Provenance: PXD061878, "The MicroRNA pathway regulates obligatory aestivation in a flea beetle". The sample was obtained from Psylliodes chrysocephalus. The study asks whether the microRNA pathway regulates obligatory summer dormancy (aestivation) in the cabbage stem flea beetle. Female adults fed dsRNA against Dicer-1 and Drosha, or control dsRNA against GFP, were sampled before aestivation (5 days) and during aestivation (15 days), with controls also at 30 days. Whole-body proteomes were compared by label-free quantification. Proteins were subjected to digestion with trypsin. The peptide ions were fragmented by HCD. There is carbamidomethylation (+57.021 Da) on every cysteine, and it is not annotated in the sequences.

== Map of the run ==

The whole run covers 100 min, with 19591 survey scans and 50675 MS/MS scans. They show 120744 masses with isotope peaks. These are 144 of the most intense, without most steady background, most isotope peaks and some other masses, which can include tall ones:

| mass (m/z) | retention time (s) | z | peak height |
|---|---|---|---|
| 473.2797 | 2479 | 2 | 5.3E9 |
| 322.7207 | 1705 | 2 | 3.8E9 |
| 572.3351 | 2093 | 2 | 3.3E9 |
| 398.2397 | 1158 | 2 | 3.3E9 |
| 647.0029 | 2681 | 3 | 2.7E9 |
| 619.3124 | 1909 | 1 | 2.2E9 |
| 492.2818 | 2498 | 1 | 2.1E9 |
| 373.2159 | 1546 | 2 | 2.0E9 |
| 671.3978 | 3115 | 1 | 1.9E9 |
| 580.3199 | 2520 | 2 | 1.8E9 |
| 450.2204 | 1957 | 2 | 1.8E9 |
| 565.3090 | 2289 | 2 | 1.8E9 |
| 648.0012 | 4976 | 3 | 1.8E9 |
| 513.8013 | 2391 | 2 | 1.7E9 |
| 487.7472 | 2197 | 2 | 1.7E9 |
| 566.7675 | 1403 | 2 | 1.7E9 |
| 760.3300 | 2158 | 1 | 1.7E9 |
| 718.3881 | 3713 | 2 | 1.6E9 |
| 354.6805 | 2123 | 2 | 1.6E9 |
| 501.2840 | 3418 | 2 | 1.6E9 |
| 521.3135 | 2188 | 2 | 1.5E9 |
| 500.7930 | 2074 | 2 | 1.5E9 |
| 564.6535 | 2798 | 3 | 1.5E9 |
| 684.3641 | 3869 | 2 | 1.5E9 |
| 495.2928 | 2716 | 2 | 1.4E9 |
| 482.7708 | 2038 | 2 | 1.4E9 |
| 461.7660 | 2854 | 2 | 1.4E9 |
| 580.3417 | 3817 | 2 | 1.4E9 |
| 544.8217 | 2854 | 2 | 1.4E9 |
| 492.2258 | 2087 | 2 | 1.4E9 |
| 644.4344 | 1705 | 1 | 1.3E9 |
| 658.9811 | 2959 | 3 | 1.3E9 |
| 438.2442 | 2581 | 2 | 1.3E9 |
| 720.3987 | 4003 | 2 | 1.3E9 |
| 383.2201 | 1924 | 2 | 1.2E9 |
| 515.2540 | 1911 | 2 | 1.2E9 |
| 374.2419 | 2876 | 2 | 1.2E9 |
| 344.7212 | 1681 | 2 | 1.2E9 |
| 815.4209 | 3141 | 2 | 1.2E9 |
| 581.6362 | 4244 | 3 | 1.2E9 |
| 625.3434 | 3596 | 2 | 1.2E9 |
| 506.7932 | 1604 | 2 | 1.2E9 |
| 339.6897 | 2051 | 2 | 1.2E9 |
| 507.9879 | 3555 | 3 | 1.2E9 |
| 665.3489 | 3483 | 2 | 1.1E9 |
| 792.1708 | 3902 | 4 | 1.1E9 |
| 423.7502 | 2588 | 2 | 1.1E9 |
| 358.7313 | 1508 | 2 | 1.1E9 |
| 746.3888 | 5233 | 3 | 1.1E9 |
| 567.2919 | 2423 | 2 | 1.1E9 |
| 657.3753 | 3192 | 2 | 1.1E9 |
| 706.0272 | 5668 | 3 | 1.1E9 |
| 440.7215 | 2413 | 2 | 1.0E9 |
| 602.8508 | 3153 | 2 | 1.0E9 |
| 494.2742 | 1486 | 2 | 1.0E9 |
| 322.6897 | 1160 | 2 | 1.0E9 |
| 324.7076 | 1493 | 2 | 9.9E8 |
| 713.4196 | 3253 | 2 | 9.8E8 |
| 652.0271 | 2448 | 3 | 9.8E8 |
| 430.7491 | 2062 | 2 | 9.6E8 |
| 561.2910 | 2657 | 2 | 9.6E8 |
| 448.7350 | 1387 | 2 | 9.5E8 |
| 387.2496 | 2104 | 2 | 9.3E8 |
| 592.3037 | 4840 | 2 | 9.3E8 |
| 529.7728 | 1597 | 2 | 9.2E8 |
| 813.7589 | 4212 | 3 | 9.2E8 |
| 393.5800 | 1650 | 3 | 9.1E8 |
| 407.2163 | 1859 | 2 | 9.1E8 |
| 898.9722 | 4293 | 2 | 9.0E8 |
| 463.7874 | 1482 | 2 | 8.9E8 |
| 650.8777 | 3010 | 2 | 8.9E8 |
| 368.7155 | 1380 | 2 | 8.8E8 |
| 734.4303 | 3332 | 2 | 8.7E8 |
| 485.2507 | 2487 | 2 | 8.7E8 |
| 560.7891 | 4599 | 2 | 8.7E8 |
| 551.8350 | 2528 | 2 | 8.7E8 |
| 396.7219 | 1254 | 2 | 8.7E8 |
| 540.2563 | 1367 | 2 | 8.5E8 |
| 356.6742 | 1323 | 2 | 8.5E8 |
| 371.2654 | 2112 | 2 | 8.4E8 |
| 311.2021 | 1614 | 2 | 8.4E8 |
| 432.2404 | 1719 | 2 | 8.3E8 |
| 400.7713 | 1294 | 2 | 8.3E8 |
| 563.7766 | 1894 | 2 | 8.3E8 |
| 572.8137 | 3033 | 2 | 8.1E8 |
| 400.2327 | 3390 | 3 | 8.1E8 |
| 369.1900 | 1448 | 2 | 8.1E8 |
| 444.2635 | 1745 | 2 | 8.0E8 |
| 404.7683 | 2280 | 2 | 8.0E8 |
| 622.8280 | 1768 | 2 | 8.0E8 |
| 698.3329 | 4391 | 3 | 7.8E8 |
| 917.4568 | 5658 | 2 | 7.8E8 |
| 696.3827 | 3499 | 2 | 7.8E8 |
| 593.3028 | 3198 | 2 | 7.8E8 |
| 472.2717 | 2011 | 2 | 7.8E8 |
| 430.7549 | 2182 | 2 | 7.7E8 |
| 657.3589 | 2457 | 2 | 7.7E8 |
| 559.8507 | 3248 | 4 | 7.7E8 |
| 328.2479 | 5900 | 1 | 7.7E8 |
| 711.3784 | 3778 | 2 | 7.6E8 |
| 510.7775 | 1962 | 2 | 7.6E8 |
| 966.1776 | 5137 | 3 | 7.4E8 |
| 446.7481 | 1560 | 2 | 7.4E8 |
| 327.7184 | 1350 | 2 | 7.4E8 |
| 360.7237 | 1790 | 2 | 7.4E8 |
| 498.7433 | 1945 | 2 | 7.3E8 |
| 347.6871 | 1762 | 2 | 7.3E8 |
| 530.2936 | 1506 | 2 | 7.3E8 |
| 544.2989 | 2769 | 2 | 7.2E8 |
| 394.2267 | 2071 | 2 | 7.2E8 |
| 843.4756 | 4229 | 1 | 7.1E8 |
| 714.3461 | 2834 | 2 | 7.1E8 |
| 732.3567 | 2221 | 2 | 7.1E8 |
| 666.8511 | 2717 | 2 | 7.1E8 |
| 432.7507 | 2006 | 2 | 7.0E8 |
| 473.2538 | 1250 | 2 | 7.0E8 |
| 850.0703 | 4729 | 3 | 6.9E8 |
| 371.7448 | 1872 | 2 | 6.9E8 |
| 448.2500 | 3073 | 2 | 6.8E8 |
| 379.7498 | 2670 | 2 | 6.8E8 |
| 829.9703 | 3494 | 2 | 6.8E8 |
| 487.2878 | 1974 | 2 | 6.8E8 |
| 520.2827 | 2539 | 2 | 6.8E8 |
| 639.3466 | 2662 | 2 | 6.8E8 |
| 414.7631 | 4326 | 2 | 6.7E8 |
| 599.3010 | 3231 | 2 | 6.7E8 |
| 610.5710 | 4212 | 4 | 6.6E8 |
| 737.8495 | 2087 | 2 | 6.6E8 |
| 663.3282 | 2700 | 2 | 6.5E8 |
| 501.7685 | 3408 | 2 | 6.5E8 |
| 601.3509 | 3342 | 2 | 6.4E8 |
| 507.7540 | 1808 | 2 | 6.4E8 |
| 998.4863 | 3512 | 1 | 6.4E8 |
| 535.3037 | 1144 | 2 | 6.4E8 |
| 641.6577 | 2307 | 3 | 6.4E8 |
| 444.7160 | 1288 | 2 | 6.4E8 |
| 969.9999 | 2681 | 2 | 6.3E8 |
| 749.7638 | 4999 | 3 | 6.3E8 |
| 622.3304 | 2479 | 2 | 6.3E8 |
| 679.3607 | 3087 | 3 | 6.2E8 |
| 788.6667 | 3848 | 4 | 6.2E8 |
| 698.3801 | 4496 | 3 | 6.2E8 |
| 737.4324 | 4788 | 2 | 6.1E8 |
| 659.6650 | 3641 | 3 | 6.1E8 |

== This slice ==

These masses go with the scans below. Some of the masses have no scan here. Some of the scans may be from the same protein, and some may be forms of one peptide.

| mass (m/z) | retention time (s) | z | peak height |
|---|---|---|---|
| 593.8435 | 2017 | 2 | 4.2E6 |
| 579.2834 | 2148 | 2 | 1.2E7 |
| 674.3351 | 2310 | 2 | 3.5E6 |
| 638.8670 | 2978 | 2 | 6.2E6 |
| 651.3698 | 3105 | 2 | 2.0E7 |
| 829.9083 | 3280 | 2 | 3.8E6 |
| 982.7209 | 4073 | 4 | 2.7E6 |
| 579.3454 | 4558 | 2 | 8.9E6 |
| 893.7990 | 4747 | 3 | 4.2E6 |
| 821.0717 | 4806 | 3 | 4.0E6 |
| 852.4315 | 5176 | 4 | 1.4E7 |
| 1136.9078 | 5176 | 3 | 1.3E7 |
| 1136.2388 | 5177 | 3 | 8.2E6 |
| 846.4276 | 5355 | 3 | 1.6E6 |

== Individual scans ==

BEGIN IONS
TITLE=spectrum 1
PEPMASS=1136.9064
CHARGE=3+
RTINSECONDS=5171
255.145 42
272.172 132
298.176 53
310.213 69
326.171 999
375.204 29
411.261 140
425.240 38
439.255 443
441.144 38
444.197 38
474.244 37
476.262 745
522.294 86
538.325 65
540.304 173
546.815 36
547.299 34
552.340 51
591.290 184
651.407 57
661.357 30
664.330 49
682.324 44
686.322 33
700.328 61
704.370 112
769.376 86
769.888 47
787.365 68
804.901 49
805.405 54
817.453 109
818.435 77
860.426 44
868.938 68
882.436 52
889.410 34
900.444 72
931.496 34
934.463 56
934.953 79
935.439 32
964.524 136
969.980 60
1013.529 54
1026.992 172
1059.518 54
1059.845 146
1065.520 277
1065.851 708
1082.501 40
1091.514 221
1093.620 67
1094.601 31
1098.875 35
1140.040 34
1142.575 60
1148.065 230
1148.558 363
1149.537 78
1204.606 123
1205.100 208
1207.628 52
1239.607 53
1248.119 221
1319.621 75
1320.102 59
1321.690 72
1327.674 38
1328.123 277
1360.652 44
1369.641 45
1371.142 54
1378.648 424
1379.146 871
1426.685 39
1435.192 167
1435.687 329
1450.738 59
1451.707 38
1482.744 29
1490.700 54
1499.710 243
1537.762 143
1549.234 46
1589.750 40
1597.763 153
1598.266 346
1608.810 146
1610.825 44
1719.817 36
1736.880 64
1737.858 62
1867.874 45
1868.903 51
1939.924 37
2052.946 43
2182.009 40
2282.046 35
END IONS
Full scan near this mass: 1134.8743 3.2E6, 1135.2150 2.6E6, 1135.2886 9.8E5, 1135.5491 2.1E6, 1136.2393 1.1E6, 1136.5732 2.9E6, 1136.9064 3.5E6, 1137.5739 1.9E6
Top candidate: IVPVEITCSLLENAMQASENDKFLIDGFPR selected as M+2
Conf.: 99%
Protein: UMP-CMP kinase (PSYICH_LOCUS1591, A0A9P0CG13)
Peak identities: 272.17 y2 +PR, 476.26 y4 +GF, 591.29 y5 +D, 704.37 y6 +I, 817.45 y7 +L, 964.52 y8 +F, 546.82 y9++ +K, 1207.63 y10 +D, 1321.69 y11 +N, 661.36 y11++, 1450.74 y12 +E, 1537.76 y13 +S, 769.38 y13++, 1608.81 y14 +A, 804.90 y14++, 1736.88 y15 +Q, 868.94 y15++, 1867.87 y16 +M, 934.46 y16++, 969.98 y17++ +A, 2052.95 y18 +N, 1026.99 y18++, 2182.01 y19 +E, 1091.51 y19++, 1148.07 y20++ +L, 1204.61 y21++ +L, 1248.12 y22++ +S, 1328.12 y23++ +C, 1378.65 y24++ +T, 1435.19 y25++ +I, 1499.71 y26++ +E, 1549.23 y27++ +V, 1597.76 y28++ +P, 1065.52 y28+++, 310.21 b3 +IVP, 538.33 b5 +VE, 651.41 b6 +I, 255.15 y2-NH3, 474.24 y8-NH3++, 1719.82 y15-NH3, 860.43 y15-NH3++, 1082.50 y19-H2O++, 1239.61 y22-NH3++, 1319.62 y23-NH3++, 1369.64 y24-H2O++, 1426.69 y25-NH3++, 1490.70 y26-H2O++, 1094.60 b10-H2O, 1939.92 b18-NH3, 326.17 internal PVE, 425.24 internal VPVE, 439.26 internal PVEI, 540.30 internal PVEIT, 700.33 internal PVEITC, 805.41 y14++ isotope, 1065.85 y28+++ isotope, 1148.56 y20++ isotope, 1205.10 y21++ isotope, 1379.15 y24++ isotope, 1435.69 y25++ isotope, 1598.27 y28++ isotope

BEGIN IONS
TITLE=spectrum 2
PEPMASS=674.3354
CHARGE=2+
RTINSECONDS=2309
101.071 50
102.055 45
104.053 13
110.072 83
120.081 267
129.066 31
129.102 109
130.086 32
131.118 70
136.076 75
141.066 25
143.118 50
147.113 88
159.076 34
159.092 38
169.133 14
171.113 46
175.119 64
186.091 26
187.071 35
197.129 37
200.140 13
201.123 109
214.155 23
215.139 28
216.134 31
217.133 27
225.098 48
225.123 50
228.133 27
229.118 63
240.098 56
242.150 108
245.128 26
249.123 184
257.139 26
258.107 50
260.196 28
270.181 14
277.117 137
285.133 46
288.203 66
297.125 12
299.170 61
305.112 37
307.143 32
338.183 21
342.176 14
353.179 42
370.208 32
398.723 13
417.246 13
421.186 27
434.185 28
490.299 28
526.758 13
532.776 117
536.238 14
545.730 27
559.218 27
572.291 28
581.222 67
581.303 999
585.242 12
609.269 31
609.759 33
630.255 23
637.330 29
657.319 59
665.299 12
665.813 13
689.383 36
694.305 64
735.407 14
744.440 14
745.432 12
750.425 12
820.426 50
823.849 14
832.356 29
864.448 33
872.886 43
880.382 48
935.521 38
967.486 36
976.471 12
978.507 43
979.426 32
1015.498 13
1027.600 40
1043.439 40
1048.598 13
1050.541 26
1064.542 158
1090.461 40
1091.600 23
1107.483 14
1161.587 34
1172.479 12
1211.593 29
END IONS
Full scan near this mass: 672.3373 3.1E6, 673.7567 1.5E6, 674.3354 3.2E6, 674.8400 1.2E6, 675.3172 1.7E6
Top candidate: GEPPFMAQETLK
Conf.: 99%
Protein: ApaG domain-containing protein (PSYICH_LOCUS12739, A0A9P0GDQ0)
Peak identities: 147.11 y1 +K, 260.20 y2 +L, 689.38 y6, 820.43 y7 +M, 967.49 y8 +F, 1064.54 y9 +P, 532.78 y9++, 1161.59 y10 +P, 581.30 y10++, 187.07 b2 +GE, 129.10 y1-H2O, 130.09 y1-NH3, 572.29 y10-H2O++, 159.08 a2, 665.81 precursor-NH3++, 101.07 Imm-Q, 102.06 Imm-E, 104.05 Imm-M, 120.08 Imm-F
Another precursor seems to contribute: FEVEESKEYWICNCK [z=3] - 277.12 b2, 307.14 y2, 421.19 y3, 694.31 y5, 880.38 y6, 1043.44 y7, 1172.48 y8

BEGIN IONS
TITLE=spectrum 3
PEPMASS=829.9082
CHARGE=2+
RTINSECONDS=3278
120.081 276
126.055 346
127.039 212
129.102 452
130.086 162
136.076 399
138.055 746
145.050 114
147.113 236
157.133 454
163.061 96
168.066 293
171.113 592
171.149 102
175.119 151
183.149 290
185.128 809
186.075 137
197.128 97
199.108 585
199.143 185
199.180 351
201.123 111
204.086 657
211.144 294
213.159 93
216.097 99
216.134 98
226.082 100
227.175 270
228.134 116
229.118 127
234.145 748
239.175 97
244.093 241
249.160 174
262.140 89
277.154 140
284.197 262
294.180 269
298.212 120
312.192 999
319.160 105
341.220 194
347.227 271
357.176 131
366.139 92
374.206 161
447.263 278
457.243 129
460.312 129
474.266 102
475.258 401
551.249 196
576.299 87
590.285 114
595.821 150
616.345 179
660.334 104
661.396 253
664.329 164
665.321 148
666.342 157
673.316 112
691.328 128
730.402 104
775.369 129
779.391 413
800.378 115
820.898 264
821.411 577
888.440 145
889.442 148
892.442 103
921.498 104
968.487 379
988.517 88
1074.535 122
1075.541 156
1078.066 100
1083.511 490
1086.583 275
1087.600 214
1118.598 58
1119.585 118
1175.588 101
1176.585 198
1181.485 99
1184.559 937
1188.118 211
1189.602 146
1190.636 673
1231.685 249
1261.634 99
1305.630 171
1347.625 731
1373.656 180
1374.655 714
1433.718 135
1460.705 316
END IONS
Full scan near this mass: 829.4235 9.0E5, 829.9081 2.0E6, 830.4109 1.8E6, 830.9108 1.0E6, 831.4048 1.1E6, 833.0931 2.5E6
Top candidate: TPLYTDFCGGSLISK
Conf.: 99%
Protein: Peptidase S1 domain-containing protein (PSYICH_LOCUS12800, A0A9P0D629)
Peak identities: 147.11 y1 +K, 234.15 y2 +S, 347.23 y3 +I, 460.31 y4 +L, 661.40 y7 +GGS, 821.41 y8 +C, 968.49 y9 +F, 1083.51 y10 +D, 1184.56 y11 +T, 1347.63 y12 +Y, 1460.71 y13 +L, 779.39 y14++ +P, 199.11 b2 +TP, 312.19 b3 +L, 475.26 b4 +Y, 576.30 b5 +T, 691.33 b6 +D, 129.10 y1-H2O, 130.09 y1-NH3, 216.13 y2-H2O, 294.18 b3-H2O, 457.24 b4-H2O, 673.32 b6-H2O, 1181.49 b11-H2O, 171.11 a2, 284.20 a3, 447.26 a4, 820.90 precursor-H2O++, 183.15 internal PL-CO, 199.18 internal LI-CO, 201.12 internal SL, 211.14 internal PL, 227.18 internal LI, 249.16 internal LY-CO, 277.15 internal LY, 374.21 internal PLY, 590.29 internal PLYTD, 120.08 Imm-F, 136.08 Imm-Y

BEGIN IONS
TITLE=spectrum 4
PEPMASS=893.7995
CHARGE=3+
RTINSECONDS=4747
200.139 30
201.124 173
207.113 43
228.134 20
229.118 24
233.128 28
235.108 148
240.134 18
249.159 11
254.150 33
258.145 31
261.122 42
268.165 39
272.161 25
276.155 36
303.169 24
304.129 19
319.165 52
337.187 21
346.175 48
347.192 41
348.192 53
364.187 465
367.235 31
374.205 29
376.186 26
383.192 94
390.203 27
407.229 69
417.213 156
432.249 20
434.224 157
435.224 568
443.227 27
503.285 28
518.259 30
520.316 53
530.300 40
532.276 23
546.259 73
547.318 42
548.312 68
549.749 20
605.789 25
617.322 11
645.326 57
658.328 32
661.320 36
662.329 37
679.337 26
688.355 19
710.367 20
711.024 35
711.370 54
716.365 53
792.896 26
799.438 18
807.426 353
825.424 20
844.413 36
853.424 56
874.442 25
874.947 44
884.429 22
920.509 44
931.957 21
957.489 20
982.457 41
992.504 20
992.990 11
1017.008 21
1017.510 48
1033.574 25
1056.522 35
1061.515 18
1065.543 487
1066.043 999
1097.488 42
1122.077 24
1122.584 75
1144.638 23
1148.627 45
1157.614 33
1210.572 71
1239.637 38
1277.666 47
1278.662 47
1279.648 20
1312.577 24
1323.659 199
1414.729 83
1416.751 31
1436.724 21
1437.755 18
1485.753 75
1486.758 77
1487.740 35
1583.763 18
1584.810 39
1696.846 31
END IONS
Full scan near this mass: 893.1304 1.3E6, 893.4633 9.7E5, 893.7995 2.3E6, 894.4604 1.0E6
Top candidate: SLYAIPGLDYVAHEDIIPYISAEK selected as M+2
Conf.: 99%
Protein: ApaG domain-containing protein (PSYICH_LOCUS12739, A0A9P0GDQ0)
Peak identities: 276.16 y2 +EK, 347.19 y3 +A, 434.22 y4 +S, 547.32 y5 +I, 710.37 y6 +Y, 807.43 y7 +P, 920.51 y8 +I, 1033.57 y9 +I, 1148.63 y10 +D, 1277.67 y11 +E, 1414.73 y12 +H, 1485.75 y13 +A, 1584.81 y14 +V, 874.44 y15++ +Y, 931.96 y16++ +D, 1017.01 y18++ +GL, 1065.54 y19++ +P, 1122.08 y20++ +I, 1157.61 y21++ +A, 201.12 b2 +SL, 364.19 b3 +Y, 435.22 b4 +A, 548.31 b5 +I, 1066.04 b19++, 1122.58 b20++ +I, 258.15 y2-H2O, 1056.52 y19-H2O++, 346.18 b3-H2O, 417.21 b4-H2O, 530.30 b5-H2O, 407.23 a4, 520.32 a5, 207.11 internal YA-CO, 229.12 internal LD, 233.13 internal PY-CO, 235.11 internal YA, 254.15 internal ISA-H2O, 261.12 internal PY, 268.17 internal IPG, 272.16 internal ISA, 348.19 internal LYA, 374.21 internal IPY, 383.19 internal PGLD, 532.28 internal PYISA, 546.26 internal PGLDY, 645.33 internal PGLDYV, 661.32 internal PYISAE, 662.33 internal PYISAE isotope, 711.37 y6 isotope, 874.95 y15++ isotope, 1017.51 y18++ isotope, 1278.66 y11 isotope, 1486.76 y13 isotope

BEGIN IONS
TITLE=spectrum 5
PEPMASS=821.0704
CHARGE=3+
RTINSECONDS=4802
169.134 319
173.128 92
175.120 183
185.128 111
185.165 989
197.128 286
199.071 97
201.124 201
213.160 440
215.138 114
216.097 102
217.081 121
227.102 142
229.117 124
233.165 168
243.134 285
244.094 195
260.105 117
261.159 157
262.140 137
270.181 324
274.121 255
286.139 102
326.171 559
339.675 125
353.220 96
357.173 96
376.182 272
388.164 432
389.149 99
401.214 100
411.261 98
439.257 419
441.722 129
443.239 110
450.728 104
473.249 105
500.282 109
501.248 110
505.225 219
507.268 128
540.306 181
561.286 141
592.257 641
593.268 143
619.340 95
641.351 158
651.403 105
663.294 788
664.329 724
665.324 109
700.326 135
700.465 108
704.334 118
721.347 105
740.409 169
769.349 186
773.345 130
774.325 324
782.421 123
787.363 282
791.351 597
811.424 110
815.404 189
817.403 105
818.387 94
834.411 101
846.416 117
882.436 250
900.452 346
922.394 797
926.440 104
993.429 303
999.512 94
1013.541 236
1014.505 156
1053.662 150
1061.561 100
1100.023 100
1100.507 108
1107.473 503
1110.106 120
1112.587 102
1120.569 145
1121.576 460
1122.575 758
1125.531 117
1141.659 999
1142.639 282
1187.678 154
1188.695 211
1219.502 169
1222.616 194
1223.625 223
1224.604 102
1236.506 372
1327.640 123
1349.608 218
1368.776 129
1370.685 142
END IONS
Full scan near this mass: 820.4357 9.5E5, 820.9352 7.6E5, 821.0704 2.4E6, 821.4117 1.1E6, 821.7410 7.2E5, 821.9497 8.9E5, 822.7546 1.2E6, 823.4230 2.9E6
Top candidate: IVPVEITCSLLENAMQASENDK
Conf.: 99%
Protein: UMP-CMP kinase (PSYICH_LOCUS1591, A0A9P0CG13)
Peak identities: 262.14 y2 +DK, 376.18 y3 +N, 505.23 y4 +E, 592.26 y5 +S, 663.29 y6 +A, 791.35 y7 +Q, 922.39 y8 +M, 993.43 y9 +A, 1107.47 y10 +N, 1236.51 y11 +E, 1349.61 y12 +L, 213.16 b2 +IV, 651.40 b6, 999.51 b9 +TCS, 773.35 y7-H2O, 774.33 y7-NH3, 185.17 a2, 326.17 internal PVE, 439.26 internal PVEI, 540.31 internal PVEIT

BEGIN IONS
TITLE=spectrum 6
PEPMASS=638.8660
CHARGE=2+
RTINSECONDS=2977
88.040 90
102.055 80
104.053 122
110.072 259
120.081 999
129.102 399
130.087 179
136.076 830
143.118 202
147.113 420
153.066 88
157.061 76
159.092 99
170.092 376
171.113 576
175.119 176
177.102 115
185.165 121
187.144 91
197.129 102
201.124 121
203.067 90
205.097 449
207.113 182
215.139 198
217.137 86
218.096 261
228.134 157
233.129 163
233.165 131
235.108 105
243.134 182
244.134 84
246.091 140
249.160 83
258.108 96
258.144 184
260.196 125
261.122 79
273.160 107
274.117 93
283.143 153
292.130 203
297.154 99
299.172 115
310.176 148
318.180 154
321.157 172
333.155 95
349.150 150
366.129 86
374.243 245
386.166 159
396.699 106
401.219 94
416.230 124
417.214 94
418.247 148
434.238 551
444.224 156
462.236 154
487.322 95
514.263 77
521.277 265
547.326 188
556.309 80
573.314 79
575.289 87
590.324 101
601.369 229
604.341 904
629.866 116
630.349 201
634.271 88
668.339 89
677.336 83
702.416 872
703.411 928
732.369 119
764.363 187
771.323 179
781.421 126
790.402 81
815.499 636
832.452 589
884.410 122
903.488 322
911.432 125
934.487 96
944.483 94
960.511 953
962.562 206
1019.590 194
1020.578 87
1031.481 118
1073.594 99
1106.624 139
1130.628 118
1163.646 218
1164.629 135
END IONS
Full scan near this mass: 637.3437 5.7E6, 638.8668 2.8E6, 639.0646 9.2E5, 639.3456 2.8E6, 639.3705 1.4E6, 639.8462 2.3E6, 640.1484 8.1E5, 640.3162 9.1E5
Top candidate: LGSGFITNINIK
Conf.: 99%
Protein: Vitellogenin domain-containing protein (PSYICH_LOCUS9674, A0A9P0D1N7)
Peak identities: 147.11 y1 +K, 260.20 y2 +I, 374.24 y3 +N, 487.32 y4 +I, 601.37 y5 +N, 702.42 y6 +T, 815.50 y7 +I, 962.56 y8 +F, 1019.59 y9 +G, 1106.62 y10 +S, 1163.65 y11 +G, 171.11 b2 +LG, 258.14 b3 +S, 462.24 b5 +GF, 790.40 b8 +ITN, 903.49 b9 +I, 1130.63 b11 +NI, 129.10 y1-H2O, 130.09 y1-NH3, 573.31 y11-H2O++, 297.15 b4-H2O, 444.22 b5-H2O, 143.12 a2, 629.87 precursor-H2O++, 630.35 precursor-NH3++, 274.12 internal SGF-H2O, 292.13 internal SGF, 349.15 internal GSGF, 120.08 Imm-F
Another precursor seems to contribute: FGLGAEVGISTAR [z=2] - 175.12 y1, 205.10 b2, 318.18 b3, 434.24 y4, 604.34 y6, 703.41 y7, 832.45 y8, 960.51 y10, 1073.59 y11

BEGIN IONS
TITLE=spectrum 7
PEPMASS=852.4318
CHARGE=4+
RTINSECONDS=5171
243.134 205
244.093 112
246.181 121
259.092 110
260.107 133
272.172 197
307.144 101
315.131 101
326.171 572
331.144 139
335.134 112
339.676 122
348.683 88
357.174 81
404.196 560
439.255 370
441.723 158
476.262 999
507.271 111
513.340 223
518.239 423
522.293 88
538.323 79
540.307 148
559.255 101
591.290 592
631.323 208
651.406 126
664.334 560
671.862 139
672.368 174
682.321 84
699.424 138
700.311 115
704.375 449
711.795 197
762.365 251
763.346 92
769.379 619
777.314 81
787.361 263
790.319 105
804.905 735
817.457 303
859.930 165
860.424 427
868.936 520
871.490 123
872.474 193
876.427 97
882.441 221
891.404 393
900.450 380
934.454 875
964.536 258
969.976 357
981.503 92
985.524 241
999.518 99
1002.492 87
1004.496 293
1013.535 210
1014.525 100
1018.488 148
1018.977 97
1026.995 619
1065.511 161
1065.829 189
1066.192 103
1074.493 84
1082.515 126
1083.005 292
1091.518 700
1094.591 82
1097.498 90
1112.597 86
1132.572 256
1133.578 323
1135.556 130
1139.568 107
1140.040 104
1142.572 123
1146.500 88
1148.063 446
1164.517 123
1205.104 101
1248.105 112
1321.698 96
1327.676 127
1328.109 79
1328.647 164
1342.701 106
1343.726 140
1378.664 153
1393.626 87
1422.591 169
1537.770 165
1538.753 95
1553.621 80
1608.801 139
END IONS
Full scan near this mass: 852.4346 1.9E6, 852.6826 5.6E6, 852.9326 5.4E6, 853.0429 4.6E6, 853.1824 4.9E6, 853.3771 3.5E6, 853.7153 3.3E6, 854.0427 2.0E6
Against scan 5, this peptide measures about 945.51 Da heavier. Recurring here: scan 5's b6 and b9. Moved by the same mass: scan 5's y3 to 1321.70 (y11 here), y5 to 1537.77 (y13 here), y6 to 1608.80 (y14 here).
Top candidate: IVPVEITCSLLENAMQASENDKFLIDGFPR
Conf.: 99%
Protein: UMP-CMP kinase (PSYICH_LOCUS1591, A0A9P0CG13)
Peak identities: 272.17 y2 +PR, 476.26 y4 +GF, 591.29 y5 +D, 704.38 y6 +I, 817.46 y7 +L, 964.54 y8 +F, 1321.70 y11 +NDK, 1537.77 y13 +SE, 769.38 y13++, 1608.80 y14 +A, 804.91 y14++, 868.94 y15++ +Q, 934.45 y16++ +M, 969.98 y17++ +A, 1027.00 y18++ +N, 1091.52 y19++ +E, 1148.06 y20++ +L, 1248.11 y22++ +SL, 1378.66 y24++ +TC, 1065.51 y28+++, 538.32 b5, 651.41 b6 +I, 999.52 b9 +TCS, 1112.60 b10 +L, 859.93 y15-H2O++, 860.42 y15-NH3++, 1018.49 y18-NH3++, 1082.52 y19-H2O++, 1083.01 y19-NH3++, 981.50 b9-H2O, 1094.59 b10-H2O, 243.13 internal EI, 244.09 internal EN, 260.11 internal MQ, 315.13 internal ENA, 326.17 internal PVE, 331.14 internal AMQ, 357.17 internal LEN, 439.26 internal PVEI, 540.31 internal PVEIT

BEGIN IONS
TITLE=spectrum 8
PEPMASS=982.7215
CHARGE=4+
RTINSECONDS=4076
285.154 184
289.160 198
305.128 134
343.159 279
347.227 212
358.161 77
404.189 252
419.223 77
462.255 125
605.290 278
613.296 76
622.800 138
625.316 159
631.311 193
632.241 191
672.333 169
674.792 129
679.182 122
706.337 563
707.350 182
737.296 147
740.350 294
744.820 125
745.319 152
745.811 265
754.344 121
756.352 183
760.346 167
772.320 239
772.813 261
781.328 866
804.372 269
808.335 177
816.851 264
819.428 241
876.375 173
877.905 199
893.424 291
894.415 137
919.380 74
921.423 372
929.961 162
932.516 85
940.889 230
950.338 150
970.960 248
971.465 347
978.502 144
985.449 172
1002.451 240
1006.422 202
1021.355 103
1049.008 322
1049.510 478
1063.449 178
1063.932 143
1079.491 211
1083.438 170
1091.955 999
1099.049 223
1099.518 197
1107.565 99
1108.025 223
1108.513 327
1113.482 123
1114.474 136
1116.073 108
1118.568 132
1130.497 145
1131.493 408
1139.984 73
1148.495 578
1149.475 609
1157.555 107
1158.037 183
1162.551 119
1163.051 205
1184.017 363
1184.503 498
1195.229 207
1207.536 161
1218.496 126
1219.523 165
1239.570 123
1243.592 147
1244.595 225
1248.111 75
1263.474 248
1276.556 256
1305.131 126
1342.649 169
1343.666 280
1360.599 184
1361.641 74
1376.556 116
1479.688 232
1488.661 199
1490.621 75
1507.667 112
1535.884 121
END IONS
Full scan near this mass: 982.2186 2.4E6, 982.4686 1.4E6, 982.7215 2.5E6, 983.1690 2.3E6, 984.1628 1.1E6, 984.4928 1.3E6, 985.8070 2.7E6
Top candidate: SSTCQGDSGGPLAVNGIQVGVVSFGAPDCESGKPSVFTR selected as M+3
Conf.: 55%
Lower-ranked matches: SSTCQGDSGGPLAVNGIQ[Deamidated]VGVVSFGAPDCESGKPSVFTR selected as M+2 - 25%; SSTCQGDSGGPLAVN[Deamidated]GIQVGVVSFGAPDCESGKPSVFTR selected as M+2 - 10%
Deamidation and a 13C precursor both add about 1 Da.
Protein: Peptidase S1 domain-containing protein (PSYICH_LOCUS12800, A0A9P0D629)
Peak identities, taking the likeliest candidate: 1107.57 y10, 1479.69 y13 +PDC, 740.35 y13++, 804.37 y15++ +GA, 877.91 y16++ +F, 921.42 y17++ +S, 970.96 y18++ +V, 1049.01 y20++ +GV, 1162.55 y22++ +QV, 1218.50 b13, 1488.66 b16 +VNG, 625.32 y11-H2O++, 971.47 y18++ isotope, 1049.51 y20++ isotope, 1163.05 y22++ isotope

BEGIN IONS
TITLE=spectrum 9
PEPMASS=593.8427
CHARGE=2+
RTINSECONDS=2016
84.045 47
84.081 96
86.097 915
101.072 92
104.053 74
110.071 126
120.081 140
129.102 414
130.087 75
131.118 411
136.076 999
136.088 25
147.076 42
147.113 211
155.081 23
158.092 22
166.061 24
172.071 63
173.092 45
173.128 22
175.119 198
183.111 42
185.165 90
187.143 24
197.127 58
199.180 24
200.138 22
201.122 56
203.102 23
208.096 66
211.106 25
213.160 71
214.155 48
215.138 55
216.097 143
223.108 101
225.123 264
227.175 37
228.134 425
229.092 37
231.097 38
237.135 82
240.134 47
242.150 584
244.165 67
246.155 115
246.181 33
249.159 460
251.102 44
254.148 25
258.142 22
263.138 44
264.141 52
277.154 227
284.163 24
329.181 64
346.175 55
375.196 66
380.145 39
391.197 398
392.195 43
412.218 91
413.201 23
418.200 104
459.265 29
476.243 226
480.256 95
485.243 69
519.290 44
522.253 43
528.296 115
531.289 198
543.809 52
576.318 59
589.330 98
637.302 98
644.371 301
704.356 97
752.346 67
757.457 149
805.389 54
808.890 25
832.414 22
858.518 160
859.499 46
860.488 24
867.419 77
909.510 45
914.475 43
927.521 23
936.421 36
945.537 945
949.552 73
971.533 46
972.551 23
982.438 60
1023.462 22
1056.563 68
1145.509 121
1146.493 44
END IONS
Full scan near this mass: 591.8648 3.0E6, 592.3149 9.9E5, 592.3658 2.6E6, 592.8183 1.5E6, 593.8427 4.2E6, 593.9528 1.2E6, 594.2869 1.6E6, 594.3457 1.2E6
Top candidate: LQSTILLNER
Conf.: 99%
Protein: Vitellogenin domain-containing protein (PSYICH_LOCUS9674, A0A9P0D1N7)
Peak identities: 175.12 y1 +R, 418.20 y3 +NE, 531.29 y4 +L, 644.37 y5 +L, 757.46 y6 +I, 945.54 y8 +ST, 242.15 b2 +LQ, 329.18 b3 +S, 158.09 y1-NH3, 927.52 y8-H2O, 1056.56 y9-NH3, 528.30 y9-H2O++, 225.12 b2-NH3, 412.22 b4-H2O, 413.20 b4-NH3, 214.16 a2, 84.05 Imm-E-H2O, 86.10 Imm-L/I, 101.07 Imm-Q
Another precursor seems to contribute: YLTEKYDYDITEAR [z=3] - 246.16 y2, 277.15 b2, 375.20 y3, 476.24 y4, 589.33 y5, 704.36 y6, 867.42 y7, 1145.51 y9

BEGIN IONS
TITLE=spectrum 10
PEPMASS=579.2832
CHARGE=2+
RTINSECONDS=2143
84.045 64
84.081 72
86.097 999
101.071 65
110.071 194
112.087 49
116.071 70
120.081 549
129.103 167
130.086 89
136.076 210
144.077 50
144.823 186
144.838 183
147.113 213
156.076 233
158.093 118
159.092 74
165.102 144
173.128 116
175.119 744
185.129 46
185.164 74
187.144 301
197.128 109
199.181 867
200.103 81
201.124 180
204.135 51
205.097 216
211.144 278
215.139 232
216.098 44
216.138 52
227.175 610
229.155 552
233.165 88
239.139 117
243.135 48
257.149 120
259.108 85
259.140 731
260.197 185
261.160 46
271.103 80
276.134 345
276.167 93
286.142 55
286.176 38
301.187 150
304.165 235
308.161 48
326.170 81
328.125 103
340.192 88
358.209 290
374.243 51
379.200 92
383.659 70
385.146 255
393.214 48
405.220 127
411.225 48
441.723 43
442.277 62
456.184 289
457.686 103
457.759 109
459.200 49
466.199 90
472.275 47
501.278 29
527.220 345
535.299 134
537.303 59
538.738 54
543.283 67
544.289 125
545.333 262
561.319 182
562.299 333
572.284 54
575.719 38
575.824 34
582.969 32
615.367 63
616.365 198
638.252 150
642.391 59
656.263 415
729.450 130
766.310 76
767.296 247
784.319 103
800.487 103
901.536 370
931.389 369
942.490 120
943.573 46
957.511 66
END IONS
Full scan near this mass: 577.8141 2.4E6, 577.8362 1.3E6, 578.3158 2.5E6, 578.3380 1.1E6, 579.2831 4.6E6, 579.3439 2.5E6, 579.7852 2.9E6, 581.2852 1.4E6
Top candidate: LLFQEAAGGDH
Conf.: 99%
Protein: UMP-CMP kinase (PSYICH_LOCUS1591, A0A9P0CG13)
Peak identities: 156.08 y1 +H, 271.10 y2 +D, 328.13 y3 +G, 385.15 y4 +G, 456.18 y5 +A, 527.22 y6 +A, 656.26 y7 +E, 784.32 y8 +Q, 931.39 y9 +F, 466.20 y9++, 227.18 b2 +LL, 374.24 b3 +F, 638.25 y7-H2O, 766.31 y8-H2O, 767.30 y8-NH3, 383.66 y8-H2O++, 457.69 y9-NH3++, 199.18 a2, 200.10 internal AAG, 84.05 Imm-E-H2O, 86.10 Imm-L/I, 101.07 Imm-Q, 110.07 Imm-H, 120.08 Imm-F

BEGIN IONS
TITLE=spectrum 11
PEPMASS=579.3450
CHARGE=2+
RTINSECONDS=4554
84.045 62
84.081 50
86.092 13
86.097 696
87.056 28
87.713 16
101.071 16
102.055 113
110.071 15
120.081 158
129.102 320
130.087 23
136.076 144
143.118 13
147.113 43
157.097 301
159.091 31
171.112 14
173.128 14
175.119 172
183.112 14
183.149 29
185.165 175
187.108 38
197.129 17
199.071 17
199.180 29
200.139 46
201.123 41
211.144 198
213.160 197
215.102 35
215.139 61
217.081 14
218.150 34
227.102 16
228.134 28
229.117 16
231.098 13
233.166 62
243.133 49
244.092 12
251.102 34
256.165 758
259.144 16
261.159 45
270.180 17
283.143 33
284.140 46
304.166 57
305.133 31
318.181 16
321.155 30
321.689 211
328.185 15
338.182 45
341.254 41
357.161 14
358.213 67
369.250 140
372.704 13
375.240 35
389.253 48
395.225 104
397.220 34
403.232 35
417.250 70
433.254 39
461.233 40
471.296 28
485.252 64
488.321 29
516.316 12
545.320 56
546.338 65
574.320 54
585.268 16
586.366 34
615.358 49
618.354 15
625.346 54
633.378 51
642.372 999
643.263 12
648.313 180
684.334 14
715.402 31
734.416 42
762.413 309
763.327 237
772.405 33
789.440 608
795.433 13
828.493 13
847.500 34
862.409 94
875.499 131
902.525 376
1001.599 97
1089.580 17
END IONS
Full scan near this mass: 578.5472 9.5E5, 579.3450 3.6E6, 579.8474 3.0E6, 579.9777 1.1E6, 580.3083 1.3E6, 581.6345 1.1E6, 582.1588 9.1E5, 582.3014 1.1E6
Top candidate: GVVLFPWLAR
Conf.: 99%
Protein: ApaG domain-containing protein (PSYICH_LOCUS12739, A0A9P0GDQ0)
Peak identities: 175.12 y1 +R, 545.32 y4 +WLA, 642.37 y5 +P, 321.69 y5++, 789.44 y6 +F, 395.23 y6++, 902.53 y7 +L, 1001.60 y8 +V, 157.10 b2 +GV, 256.17 b3 +V, 369.25 b4 +L, 516.32 b5 +F, 625.35 y5-NH3, 129.10 a2, 341.25 a4, 488.32 a5, 185.17 internal VL-CO, 213.16 internal VL, 233.17 internal LF-CO, 261.16 internal LF, 284.14 internal PW, 358.21 internal LFP, 397.22 internal PWL, 86.10 Imm-L/I, 120.08 Imm-F, 159.09 Imm-W

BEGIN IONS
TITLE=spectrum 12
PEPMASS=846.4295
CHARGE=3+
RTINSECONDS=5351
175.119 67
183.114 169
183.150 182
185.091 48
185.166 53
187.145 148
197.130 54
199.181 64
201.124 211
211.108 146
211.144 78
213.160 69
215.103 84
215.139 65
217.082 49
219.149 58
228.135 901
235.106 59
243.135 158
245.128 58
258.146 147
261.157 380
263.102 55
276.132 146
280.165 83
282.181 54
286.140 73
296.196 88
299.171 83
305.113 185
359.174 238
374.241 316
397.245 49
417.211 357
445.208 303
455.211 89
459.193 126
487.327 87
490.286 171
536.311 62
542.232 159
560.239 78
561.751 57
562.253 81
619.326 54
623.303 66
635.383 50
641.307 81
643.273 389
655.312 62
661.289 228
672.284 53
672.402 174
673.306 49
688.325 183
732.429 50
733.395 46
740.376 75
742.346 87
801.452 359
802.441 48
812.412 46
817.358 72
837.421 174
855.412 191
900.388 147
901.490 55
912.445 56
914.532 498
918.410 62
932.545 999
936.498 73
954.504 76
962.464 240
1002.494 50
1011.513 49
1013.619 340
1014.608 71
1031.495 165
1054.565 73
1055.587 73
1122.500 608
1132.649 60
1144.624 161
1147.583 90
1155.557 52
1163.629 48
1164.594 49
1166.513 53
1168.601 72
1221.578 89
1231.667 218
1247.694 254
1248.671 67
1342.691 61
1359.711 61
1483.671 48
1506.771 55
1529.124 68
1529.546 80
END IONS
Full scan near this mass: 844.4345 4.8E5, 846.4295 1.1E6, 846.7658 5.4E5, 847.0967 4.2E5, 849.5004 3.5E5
Top candidate: VQMPTMETIFQSMVLENALLNK
Conf.: 99%
Protein: Nucleoporin Nup159/Nup146 N-terminal domain-containing protein (PSYICH_LOCUS13574, A0A9P0GL58)
Peak identities: 261.16 y2 +NK, 374.24 y3 +L, 487.33 y4 +L, 672.40 y6 +NA, 801.45 y7 +E, 914.53 y8 +L, 1144.62 y10 +MV, 1231.67 y11 +S, 1359.71 y12 +Q, 1506.77 y13 +F, 228.14 b2 +VQ, 359.17 b3 +M, 688.33 b6 +PTM, 817.36 b7 +E, 918.41 b8 +T, 1031.50 b9 +I, 1342.69 y12-NH3, 211.11 b2-NH3, 900.39 b8-H2O, 299.17 internal NAL, 459.19 internal PTME, 560.24 internal PTMET

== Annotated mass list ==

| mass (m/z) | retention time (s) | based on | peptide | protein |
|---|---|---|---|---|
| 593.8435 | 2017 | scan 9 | LQSTILLNER | Vitellogenin domain-containing protein (A0A9P0D1N7) |
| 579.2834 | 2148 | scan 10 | LLFQEAAGGDH | UMP-CMP kinase (A0A9P0CG13) |
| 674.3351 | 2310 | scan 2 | GEPPFMAQETLK | ApaG domain-containing protein (A0A9P0GDQ0) |
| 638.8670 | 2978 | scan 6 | LGSGFITNINIK | Vitellogenin domain-containing protein (A0A9P0D1N7) |
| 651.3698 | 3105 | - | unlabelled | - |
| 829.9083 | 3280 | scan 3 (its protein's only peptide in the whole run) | TPLYTDFCGGSLISK | Peptidase S1 domain-containing protein (A0A9P0D629) (rests on one peptide) |
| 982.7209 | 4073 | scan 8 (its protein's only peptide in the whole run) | SSTCQGDSGGPLAVNGIQVGVVSFGAPDCESGKPSVFTR selected as M+3 (uncertain) | Peptidase S1 domain-containing protein (A0A9P0D629) (rests on one peptide) |
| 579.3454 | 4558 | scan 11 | GVVLFPWLAR | ApaG domain-containing protein (A0A9P0GDQ0) |
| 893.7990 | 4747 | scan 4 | SLYAIPGLDYVAHEDIIPYISAEK selected as M+2 | ApaG domain-containing protein (A0A9P0GDQ0) |
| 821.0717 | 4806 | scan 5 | IVPVEITCSLLENAMQASENDK | UMP-CMP kinase (A0A9P0CG13) |
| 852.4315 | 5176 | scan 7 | IVPVEITCSLLENAMQASENDKFLIDGFPR | UMP-CMP kinase (A0A9P0CG13) |
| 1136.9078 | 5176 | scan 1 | IVPVEITCSLLENAMQASENDKFLIDGFPR selected as M+2 | UMP-CMP kinase (A0A9P0CG13) |
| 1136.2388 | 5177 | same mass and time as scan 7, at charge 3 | IVPVEITCSLLENAMQASENDKFLIDGFPR | UMP-CMP kinase (A0A9P0CG13) |
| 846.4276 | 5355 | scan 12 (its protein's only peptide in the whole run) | VQMPTMETIFQSMVLENALLNK | Nucleoporin Nup159/Nup146 N-terminal domain-containing protein (A0A9P0GL58) (rests on one peptide) |

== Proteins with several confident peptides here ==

- Scans 1, 5, 7 and 10: 3 peptides of UMP-CMP kinase (PSYICH_LOCUS1591, A0A9P0CG13). These scans cover residues 82-111 and 206-216 of its 216 residues.
- Scans 2, 4 and 11: 3 peptides of ApaG domain-containing protein (PSYICH_LOCUS12739, A0A9P0GDQ0). These scans cover residues 59-68, 130-153 and 171-182 of its 332 residues.
- Scans 3 and 8: 2 peptides of Peptidase S1 domain-containing protein (PSYICH_LOCUS12800, A0A9P0D629). These scans cover residues 64-78 and 223-261 of its 277 residues.
- Scans 6 and 9: 2 peptides of Vitellogenin domain-containing protein (PSYICH_LOCUS9674, A0A9P0D1N7). These scans cover residues 51-60 and 757-768 of its 897 residues.